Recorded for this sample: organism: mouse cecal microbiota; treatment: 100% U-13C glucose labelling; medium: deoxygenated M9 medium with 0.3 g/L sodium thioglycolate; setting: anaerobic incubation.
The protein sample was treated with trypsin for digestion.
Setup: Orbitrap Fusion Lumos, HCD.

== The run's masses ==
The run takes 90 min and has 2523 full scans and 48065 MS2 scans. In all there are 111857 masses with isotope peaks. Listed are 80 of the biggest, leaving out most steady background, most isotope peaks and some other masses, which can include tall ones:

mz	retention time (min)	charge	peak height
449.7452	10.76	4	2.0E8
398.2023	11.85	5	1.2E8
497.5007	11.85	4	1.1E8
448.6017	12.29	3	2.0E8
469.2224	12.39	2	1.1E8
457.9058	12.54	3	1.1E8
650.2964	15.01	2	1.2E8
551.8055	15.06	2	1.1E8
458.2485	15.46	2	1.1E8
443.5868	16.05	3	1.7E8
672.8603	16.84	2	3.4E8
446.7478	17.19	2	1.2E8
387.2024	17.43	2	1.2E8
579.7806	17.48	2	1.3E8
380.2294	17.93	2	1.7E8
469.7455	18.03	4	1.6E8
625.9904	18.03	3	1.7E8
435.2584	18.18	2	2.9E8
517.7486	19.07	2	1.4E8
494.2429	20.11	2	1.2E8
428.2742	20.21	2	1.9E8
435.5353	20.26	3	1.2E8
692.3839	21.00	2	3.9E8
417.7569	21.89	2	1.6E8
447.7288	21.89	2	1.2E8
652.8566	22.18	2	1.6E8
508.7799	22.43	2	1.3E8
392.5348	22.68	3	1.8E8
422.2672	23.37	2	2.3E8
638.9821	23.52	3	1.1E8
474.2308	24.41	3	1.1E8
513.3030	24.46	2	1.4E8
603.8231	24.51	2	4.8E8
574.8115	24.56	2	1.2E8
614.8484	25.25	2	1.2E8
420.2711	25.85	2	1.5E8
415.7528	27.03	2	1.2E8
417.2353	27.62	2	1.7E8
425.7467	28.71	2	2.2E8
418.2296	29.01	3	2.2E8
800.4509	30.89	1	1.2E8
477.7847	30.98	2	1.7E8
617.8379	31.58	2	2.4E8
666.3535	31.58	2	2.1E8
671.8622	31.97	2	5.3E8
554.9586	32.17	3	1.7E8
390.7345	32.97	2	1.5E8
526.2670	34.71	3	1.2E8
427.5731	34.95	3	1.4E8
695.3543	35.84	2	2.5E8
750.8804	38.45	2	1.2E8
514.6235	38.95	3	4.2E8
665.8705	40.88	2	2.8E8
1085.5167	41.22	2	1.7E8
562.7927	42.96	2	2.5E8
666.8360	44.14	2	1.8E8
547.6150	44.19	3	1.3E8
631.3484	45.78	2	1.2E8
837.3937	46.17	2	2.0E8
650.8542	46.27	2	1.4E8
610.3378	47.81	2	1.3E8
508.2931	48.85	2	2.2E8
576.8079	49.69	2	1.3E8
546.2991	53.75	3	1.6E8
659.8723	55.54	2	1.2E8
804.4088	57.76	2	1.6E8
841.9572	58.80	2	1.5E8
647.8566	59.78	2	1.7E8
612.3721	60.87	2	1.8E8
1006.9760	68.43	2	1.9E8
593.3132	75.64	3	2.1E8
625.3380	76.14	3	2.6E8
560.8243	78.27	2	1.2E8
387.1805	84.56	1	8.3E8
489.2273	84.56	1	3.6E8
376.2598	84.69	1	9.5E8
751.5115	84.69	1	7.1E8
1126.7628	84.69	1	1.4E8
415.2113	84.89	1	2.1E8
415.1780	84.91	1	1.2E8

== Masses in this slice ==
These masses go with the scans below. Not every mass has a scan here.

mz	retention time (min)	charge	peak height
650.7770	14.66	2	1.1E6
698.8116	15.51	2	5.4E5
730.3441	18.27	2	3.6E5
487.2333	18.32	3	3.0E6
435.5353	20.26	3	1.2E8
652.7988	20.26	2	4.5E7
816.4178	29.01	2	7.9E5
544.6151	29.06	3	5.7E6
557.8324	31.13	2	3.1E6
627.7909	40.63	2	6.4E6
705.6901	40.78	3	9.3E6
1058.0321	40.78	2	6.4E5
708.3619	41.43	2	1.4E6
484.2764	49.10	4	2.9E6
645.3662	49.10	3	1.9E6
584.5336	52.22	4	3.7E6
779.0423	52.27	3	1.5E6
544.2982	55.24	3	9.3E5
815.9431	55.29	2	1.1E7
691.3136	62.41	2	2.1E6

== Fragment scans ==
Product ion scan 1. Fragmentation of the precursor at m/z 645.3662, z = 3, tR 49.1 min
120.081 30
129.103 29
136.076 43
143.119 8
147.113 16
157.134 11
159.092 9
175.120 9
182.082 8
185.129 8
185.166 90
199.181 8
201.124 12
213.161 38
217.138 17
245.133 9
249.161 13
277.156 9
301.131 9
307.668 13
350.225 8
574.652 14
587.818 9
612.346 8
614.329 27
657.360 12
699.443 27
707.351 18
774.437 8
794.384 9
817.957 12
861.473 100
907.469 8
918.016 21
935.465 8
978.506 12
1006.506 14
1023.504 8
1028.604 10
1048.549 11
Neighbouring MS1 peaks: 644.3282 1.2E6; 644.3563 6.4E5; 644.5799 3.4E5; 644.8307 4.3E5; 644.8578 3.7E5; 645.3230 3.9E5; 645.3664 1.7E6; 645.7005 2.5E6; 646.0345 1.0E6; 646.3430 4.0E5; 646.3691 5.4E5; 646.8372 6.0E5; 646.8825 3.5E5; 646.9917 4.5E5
Leading candidate: VLSSYDKIESLPKDVLK, 0.90
Interpreted peaks: 147.113 = y1 | 699.443 = y6 | 350.225 = y6(2+) | 1028.604 = y9 | 774.437 = y13(2+) | 817.957 = y14(2+) | 861.473 = y15(2+) | 574.652 = y15(3+) | 918.016 = y16(2+) | 612.346 = y16(3+) | 213.161 = b2 | 129.103 = y1-H2O | 185.166 = a2 | 201.124 = LS internal | 136.076 = Imm-Y

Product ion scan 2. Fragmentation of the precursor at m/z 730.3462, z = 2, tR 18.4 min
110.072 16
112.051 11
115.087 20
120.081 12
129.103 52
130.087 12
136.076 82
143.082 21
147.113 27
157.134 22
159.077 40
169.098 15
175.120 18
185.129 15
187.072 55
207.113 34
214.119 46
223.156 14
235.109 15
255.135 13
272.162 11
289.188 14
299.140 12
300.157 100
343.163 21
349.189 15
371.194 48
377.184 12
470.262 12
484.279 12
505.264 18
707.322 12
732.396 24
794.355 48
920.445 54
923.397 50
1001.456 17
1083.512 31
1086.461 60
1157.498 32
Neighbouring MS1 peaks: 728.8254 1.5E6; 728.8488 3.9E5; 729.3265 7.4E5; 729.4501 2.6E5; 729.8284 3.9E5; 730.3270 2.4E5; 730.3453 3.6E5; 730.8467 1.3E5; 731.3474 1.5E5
Leading candidate: AAAYYGSEDAWKK, 0.90
Interpreted peaks: 147.113 = y1 | 920.445 = y8 | 1083.512 = y9 | 143.082 = b2 | 214.119 = b3 | 377.184 = b4 | 129.103 = y1-H2O | 130.087 = y1-NH3 | 115.087 = a2 | 349.189 = a4 | 136.076 = Imm-Y

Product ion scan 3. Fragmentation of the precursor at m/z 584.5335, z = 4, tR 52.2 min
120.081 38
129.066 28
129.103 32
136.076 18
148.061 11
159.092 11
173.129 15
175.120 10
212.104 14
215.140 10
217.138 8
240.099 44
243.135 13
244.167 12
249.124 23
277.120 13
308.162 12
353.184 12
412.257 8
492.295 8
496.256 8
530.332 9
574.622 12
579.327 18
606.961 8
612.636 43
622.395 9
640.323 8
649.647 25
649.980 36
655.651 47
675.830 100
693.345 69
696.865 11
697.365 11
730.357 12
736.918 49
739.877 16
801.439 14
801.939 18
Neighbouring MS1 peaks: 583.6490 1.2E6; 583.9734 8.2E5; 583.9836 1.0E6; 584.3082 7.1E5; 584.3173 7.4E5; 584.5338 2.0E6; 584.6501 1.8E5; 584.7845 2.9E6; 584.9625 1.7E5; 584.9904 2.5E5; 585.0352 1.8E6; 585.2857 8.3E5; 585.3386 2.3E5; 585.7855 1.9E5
Leading candidate: EQLENGWKPFDRDMETLAR, 0.90
Interpreted peaks: 175.120 = y1 | 496.256 = y8(2+) | 675.830 = y11(2+) | 739.877 = y12(2+) | 574.622 = y14(3+) | 612.636 = y15(3+) | 655.651 = y16(3+) | 693.345 = y17(3+) | 240.099 = b2-H2O | 353.184 = b3-H2O | 215.140 = TL internal | 243.135 = LE internal | 120.081 = Imm-F | 159.092 = Imm-W

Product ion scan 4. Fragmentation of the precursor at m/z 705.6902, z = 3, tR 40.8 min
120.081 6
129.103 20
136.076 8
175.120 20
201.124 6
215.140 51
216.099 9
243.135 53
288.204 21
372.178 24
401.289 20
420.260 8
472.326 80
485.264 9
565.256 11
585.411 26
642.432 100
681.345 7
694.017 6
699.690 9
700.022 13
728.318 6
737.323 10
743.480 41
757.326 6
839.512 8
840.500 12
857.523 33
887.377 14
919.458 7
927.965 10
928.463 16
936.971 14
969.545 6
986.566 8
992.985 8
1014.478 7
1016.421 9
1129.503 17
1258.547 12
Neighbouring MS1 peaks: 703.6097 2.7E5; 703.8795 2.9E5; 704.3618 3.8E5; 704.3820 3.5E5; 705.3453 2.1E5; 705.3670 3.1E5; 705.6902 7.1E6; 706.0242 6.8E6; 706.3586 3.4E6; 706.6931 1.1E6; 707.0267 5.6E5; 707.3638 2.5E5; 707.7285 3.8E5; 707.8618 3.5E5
Leading candidate: LEELKGDNDDENTGIAIIR, 0.99
Interpreted peaks: 175.120 = y1 | 288.204 = y2 | 401.289 = y3 | 472.326 = y4 | 585.411 = y5 | 642.432 = y6 | 743.480 = y7 | 857.523 = y8 | 986.566 = y9 | 936.971 = y17(2+) | 243.135 = b2 | 372.178 = b3 | 485.264 = b4 | 1014.478 = b9 | 1129.503 = b10 | 565.256 = b10(2+) | 1258.547 = b11 | 737.323 = b13(2+) | 839.512 = y8-H2O | 840.500 = y8-NH3 | 420.260 = y8-H2O(2+) | 969.545 = y9-NH3 | 927.965 = y17-H2O(2+) | 928.463 = y17-NH3(2+) | 992.985 = y18-NH3(2+) | 728.318 = b13-H2O(2+) | 757.326 = b14-NH3(2+) | 215.140 = a2 | 699.690 = precursor-H2O(3+) | 700.022 = precursor-NH3(3+) | 216.099 = NT internal

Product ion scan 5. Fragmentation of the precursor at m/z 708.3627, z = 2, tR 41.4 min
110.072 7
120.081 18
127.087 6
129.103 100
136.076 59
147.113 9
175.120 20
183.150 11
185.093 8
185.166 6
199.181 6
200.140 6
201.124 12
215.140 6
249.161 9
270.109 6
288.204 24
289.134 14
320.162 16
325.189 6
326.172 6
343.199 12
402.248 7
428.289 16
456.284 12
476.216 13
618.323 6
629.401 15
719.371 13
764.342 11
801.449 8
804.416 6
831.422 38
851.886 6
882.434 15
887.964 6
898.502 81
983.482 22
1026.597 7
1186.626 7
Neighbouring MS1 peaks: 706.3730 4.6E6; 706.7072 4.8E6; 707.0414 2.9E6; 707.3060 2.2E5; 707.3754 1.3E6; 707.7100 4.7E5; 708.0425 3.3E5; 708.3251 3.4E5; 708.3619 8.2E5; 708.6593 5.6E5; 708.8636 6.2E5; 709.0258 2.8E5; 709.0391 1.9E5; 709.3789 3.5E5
Leading candidate: GVYITYTTDNLR, 0.99
Interpreted peaks: 175.120 = y1 | 288.204 = y2 | 402.248 = y3 | 618.323 = y5 | 719.371 = y6 | 882.434 = y7 | 983.482 = y8 | 320.162 = b3 | 129.103 = a2 | 215.140 = IT internal | 136.076 = Imm-Y

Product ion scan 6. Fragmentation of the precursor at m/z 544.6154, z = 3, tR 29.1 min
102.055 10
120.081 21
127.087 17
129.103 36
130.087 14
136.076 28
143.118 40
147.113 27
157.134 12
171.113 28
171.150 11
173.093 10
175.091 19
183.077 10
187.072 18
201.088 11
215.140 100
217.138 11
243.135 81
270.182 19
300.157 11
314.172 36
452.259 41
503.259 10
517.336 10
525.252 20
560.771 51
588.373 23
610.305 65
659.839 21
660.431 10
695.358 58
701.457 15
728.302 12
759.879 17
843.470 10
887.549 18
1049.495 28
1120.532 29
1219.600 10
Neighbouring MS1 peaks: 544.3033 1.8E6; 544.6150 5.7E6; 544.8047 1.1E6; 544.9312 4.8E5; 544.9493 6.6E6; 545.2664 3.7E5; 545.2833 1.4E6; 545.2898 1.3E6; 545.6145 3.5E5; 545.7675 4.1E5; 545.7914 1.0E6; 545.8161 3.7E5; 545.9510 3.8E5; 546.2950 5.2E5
Leading candidate: LEAVVAGDNMKDIEK, 0.98
Interpreted peaks: 147.113 = y1 | 1049.495 = y9 | 525.252 = y9(2+) | 1120.532 = y10 | 560.771 = y10(2+) | 1219.600 = y11 | 610.305 = y11(2+) | 659.839 = y12(2+) | 695.358 = y13(2+) | 759.879 = y14(2+) | 243.135 = b2 | 314.172 = b3 | 129.103 = y1-H2O | 130.087 = y1-NH3 | 215.140 = a2 | 143.118 = AV-CO internal | 171.113 = AV internal | 173.093 = EA-CO internal | 183.077 = EA-H2O internal | 201.088 = EA internal | 270.182 = AVV internal | 300.157 = EAV internal | 102.055 = Imm-E

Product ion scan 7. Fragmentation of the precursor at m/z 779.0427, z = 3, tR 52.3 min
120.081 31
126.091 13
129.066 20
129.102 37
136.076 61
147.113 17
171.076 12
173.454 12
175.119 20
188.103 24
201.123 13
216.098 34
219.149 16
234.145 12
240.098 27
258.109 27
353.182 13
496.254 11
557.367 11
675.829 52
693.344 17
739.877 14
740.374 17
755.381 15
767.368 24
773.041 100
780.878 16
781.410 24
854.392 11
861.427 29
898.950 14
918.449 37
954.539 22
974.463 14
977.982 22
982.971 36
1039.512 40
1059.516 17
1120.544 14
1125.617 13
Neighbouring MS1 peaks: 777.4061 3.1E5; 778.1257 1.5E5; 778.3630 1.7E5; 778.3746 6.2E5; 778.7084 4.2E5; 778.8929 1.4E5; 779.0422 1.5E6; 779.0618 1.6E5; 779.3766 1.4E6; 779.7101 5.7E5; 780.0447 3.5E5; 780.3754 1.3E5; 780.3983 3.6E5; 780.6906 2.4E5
Same neutral mass as scan 3, in a different charge state and at about the same time. Recurring here: scan 3's y1, y8(2+), y11(2+), y12(2+) and y17(3+).
Leading candidate: EQLENGWKPFDRDMETLAR, 0.90
Interpreted peaks: 175.119 = y1 | 496.254 = y8(2+) | 675.829 = y11(2+) | 739.877 = y12(2+) | 861.427 = y14(2+) | 918.449 = y15(2+) | 982.971 = y16(2+) | 1039.512 = y17(2+) | 693.344 = y17(3+) | 258.109 = b2 | 240.098 = b2-H2O | 353.182 = b3-H2O | 773.041 = precursor-H2O(3+) | 120.081 = Imm-F | 740.374 = y12(2+) iso1

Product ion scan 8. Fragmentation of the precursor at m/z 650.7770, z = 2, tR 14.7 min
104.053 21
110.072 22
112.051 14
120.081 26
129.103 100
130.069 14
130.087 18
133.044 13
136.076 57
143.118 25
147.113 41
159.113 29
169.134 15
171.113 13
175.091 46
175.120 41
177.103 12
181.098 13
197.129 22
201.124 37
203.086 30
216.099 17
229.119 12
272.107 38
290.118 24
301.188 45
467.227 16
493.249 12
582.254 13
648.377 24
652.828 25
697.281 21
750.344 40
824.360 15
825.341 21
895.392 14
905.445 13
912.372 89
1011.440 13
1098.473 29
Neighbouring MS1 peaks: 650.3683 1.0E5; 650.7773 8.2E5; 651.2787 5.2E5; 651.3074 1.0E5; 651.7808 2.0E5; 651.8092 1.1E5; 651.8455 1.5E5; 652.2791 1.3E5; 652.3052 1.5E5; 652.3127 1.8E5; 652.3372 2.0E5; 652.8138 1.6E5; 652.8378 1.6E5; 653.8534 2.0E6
Leading candidate: MASVSQDDYER, 0.99
Interpreted peaks: 175.120 = y1 | 467.227 = y3 | 582.254 = y4 | 697.281 = y5 | 825.341 = y6 | 912.372 = y7 | 1011.440 = y8 | 1098.473 = y9 | 203.086 = b2 | 290.118 = b3 | 272.107 = b3-H2O | 175.091 = a2 | 216.099 = SQ internal | 104.053 = Imm-M | 136.076 = Imm-Y

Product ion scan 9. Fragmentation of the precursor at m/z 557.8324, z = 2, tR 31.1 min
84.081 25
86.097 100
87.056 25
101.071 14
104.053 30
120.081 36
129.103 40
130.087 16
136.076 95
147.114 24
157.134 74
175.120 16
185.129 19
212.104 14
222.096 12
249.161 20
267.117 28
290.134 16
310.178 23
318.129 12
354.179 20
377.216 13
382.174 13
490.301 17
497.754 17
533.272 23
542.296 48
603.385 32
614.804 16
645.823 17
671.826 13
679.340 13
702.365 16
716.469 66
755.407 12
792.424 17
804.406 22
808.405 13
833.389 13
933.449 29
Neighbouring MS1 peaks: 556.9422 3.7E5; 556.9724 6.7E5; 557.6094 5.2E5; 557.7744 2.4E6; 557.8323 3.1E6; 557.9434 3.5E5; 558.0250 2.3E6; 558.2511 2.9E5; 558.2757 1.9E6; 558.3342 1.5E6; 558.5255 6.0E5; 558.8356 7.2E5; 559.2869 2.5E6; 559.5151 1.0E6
Leading candidate: GANGVILITTR, 0.99
Interpreted peaks: 175.120 = y1 | 377.216 = y3 | 490.301 = y4 | 603.385 = y5 | 716.469 = y6 | 382.174 = b5-NH3 | 101.071 = a2 | 86.097 = Imm-L/I | 87.056 = Imm-N

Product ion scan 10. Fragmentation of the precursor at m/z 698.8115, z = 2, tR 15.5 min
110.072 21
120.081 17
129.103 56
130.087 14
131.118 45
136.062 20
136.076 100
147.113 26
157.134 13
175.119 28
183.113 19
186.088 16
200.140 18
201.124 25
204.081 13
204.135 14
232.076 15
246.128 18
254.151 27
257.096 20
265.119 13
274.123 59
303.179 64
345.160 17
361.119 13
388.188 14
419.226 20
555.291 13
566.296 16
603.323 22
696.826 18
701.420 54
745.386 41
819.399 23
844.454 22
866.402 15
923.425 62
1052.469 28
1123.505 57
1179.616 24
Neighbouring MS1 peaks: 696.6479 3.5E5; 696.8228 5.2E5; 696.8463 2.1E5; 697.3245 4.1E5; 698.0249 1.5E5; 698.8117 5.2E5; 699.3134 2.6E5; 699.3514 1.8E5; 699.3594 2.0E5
Leading candidate: LC[Carbamidomethyl]AEGGDQFGGGTK, 0.99
Interpreted peaks: 147.113 = y1 | 419.226 = y5 | 566.296 = y6 | 866.402 = y9 | 923.425 = y10 | 1052.469 = y11 | 1123.505 = y12 | 274.123 = b2 | 345.160 = b3 | 129.103 = y1-H2O | 130.087 = y1-NH3 | 246.128 = a2 | 361.119 = C[Carbamidomethyl]AE internal | 120.081 = Imm-F

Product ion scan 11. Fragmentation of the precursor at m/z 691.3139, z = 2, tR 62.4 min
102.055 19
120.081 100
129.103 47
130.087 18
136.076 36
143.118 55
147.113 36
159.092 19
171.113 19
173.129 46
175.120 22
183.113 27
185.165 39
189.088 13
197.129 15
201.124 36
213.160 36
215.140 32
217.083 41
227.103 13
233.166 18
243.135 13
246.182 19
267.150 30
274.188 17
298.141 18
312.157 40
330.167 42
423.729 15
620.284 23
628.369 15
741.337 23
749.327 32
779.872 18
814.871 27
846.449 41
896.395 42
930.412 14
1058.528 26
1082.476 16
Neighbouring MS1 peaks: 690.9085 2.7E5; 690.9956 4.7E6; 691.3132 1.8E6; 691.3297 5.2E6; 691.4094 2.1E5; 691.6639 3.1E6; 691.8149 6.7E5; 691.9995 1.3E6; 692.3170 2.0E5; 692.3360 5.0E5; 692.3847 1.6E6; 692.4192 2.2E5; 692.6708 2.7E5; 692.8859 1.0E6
Leading candidate: GIEWFEAEMNR, 0.99
Interpreted peaks: 175.120 = y1 | 620.284 = y5 | 749.327 = y6 | 896.395 = y7 | 1082.476 = y8 | 171.113 = b2 | 143.118 = a2 | 102.055 = Imm-E | 120.081 = Imm-F | 159.092 = Imm-W

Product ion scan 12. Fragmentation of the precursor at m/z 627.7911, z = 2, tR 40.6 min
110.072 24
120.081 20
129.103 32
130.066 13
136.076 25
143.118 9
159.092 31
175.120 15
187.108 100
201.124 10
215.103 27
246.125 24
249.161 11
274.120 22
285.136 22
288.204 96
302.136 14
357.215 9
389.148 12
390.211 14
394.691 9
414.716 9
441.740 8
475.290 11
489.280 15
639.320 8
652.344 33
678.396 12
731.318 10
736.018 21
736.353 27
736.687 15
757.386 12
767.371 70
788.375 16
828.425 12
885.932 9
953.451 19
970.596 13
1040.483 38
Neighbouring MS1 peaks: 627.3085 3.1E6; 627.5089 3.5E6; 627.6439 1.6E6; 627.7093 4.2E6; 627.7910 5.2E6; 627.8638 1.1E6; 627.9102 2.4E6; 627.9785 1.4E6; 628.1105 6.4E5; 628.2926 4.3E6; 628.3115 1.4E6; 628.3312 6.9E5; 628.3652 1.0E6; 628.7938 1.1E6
Leading candidate: DVSWDYVNTR, 0.99
Interpreted peaks: 175.120 = y1 | 390.211 = y3 | 489.280 = y4 | 652.344 = y5 | 767.371 = y6 | 953.451 = y7 | 1040.483 = y8 | 215.103 = b2 | 302.136 = b3 | 187.108 = a2 | 246.125 = SW-CO internal | 274.120 = SW internal | 389.148 = SWD internal | 136.076 = Imm-Y | 159.092 = Imm-W

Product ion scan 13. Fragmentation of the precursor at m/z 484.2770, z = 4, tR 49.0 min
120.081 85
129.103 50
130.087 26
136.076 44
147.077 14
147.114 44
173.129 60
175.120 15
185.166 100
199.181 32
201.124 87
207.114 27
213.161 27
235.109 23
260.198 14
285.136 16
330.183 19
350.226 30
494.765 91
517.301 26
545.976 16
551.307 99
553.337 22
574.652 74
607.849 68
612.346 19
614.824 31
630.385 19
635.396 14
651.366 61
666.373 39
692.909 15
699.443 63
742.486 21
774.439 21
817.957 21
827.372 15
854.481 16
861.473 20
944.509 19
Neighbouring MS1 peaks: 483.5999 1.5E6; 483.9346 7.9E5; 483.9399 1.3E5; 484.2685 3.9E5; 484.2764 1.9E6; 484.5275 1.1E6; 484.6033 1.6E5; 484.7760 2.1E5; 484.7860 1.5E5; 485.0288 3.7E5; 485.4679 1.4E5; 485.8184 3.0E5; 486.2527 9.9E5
Same neutral mass as scan 1, at another charge and at about the same time. Shared peaks include scan 1's y1, y6, y6(2+), y13(2+), y14(2+), y15(2+), y15(3+) and y16(3+).
Leading candidate: VLSSYDKIESLPKDVLK, 0.99
Interpreted peaks: 147.114 = y1 | 260.198 = y2 | 699.443 = y6 | 350.226 = y6(2+) | 635.396 = y11(2+) | 692.909 = y12(2+) | 774.439 = y13(2+) | 817.957 = y14(2+) | 861.473 = y15(2+) | 574.652 = y15(3+) | 612.346 = y16(3+) | 213.161 = b2 | 129.103 = y1-H2O | 130.087 = y1-NH3 | 185.166 = a2 | 553.337 = PKDVL internal | 136.076 = Imm-Y

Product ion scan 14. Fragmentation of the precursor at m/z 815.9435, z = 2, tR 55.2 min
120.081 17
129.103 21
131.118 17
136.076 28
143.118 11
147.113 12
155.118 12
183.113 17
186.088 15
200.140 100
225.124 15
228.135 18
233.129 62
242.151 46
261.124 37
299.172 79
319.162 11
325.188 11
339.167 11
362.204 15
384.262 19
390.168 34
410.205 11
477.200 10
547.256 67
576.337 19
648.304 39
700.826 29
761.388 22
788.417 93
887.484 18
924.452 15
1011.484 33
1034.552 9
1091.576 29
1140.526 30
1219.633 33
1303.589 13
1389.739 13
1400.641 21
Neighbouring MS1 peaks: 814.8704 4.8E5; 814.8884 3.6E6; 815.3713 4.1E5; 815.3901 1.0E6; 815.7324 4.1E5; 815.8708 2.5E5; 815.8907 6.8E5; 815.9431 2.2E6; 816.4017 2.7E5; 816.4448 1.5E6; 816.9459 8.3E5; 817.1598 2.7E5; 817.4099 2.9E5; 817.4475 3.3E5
Leading candidate: IQGIGAGFVPDTLNTK, 0.99
Interpreted peaks: 147.113 = y1 | 362.204 = y3 | 576.337 = y5 | 788.417 = y7 | 887.484 = y8 | 1034.552 = y9 | 1091.576 = y10 | 1219.633 = y12 | 1389.739 = y14 | 242.151 = b2 | 299.172 = b3 | 129.103 = y1-H2O | 225.124 = b2-NH3 | 186.088 = GAG internal | 120.081 = Imm-F
Looks chimeric with: NLPYESYITPMGDK, 2+, precursor 814.39. Ions: 228.135 = b2 | 319.162 = y3 | 325.188 = b3 | 547.256 = y5 | 648.304 = y6 | 761.388 = y7 | 924.452 = y8 | 1011.484 = y9 | 1140.526 = y10 | 1303.589 = y11 | 1400.641 = y12

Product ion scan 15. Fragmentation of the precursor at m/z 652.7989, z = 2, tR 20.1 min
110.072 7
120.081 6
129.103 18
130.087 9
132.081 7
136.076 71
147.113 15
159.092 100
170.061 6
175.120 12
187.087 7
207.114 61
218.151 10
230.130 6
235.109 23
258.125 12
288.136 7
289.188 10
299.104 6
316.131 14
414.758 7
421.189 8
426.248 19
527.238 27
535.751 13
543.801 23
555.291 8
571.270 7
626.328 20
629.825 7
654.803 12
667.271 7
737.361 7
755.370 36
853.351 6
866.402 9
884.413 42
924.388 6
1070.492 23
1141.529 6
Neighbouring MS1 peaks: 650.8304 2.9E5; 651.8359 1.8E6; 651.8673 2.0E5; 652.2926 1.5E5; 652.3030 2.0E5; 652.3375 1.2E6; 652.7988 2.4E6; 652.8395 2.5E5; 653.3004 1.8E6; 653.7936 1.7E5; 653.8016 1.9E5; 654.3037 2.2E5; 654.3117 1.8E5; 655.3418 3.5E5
Leading candidate: YAWEEAEHAAK, 0.99
Interpreted peaks: 147.113 = y1 | 218.151 = y2 | 289.188 = y3 | 426.248 = y4 | 555.291 = y5 | 626.328 = y6 | 755.370 = y7 | 884.413 = y8 | 1070.492 = y9 | 535.751 = y9(2+) | 1141.529 = y10 | 571.270 = y10(2+) | 235.109 = b2 | 421.189 = b3 | 129.103 = y1-H2O | 130.087 = y1-NH3 | 737.361 = y7-H2O | 866.402 = y8-H2O | 527.238 = y9-NH3(2+) | 207.114 = a2 | 230.130 = AW-CO internal | 258.125 = AW internal | 288.136 = WE-CO internal | 316.131 = WE internal | 110.072 = Imm-H | 136.076 = Imm-Y | 159.092 = Imm-W

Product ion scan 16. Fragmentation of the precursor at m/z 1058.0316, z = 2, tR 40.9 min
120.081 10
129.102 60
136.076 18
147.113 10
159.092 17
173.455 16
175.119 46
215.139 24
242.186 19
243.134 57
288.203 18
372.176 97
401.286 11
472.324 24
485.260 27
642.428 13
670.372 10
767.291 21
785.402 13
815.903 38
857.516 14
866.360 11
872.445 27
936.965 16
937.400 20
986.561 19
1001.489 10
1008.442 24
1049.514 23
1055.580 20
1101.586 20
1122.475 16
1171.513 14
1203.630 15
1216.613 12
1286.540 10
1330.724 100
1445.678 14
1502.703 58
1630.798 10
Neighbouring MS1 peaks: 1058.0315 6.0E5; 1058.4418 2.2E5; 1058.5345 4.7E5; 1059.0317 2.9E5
Same neutral mass as scan 4, at another charge and at about the same time. Shared peaks include scan 4's y1, y2, y3, y4, y6, y8, y9 and y17(2+).
Leading candidate: LEELKGDNDDENTGIAIIR, 0.99
Interpreted peaks: 175.119 = y1 | 288.203 = y2 | 401.286 = y3 | 472.324 = y4 | 642.428 = y6 | 857.516 = y8 | 986.561 = y9 | 1101.586 = y10 | 1216.613 = y11 | 1445.678 = y13 | 1502.703 = y14 | 1630.798 = y15 | 815.903 = y15(2+) | 872.445 = y16(2+) | 936.965 = y17(2+) | 1001.489 = y18(2+) | 243.134 = b2 | 372.176 = b3 | 485.260 = b4 | 670.372 = b6 | 785.402 = b7 | 215.139 = a2 | 1049.514 = precursor-NH3(2+) | 242.186 = LK internal

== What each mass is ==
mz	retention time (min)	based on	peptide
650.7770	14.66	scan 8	MASVSQDDYER
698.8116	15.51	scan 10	LC[Carbamidomethyl]AEGGDQFGGGTK
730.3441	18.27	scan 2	AAAYYGSEDAWKK
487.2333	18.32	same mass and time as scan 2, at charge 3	AAAYYGSEDAWKK
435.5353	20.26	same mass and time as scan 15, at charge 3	YAWEEAEHAAK
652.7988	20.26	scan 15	YAWEEAEHAAK
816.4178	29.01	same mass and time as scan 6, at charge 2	LEAVVAGDNMKDIEK
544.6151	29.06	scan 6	LEAVVAGDNMKDIEK
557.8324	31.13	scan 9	GANGVILITTR
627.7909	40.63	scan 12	DVSWDYVNTR
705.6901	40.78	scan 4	LEELKGDNDDENTGIAIIR
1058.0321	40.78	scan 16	LEELKGDNDDENTGIAIIR
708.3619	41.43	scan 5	GVYITYTTDNLR
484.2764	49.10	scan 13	VLSSYDKIESLPKDVLK
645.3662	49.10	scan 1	VLSSYDKIESLPKDVLK
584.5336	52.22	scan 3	EQLENGWKPFDRDMETLAR
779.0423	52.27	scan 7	EQLENGWKPFDRDMETLAR
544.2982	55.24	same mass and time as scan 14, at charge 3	IQGIGAGFVPDTLNTK
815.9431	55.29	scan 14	IQGIGAGFVPDTLNTK
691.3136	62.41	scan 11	GIEWFEAEMNR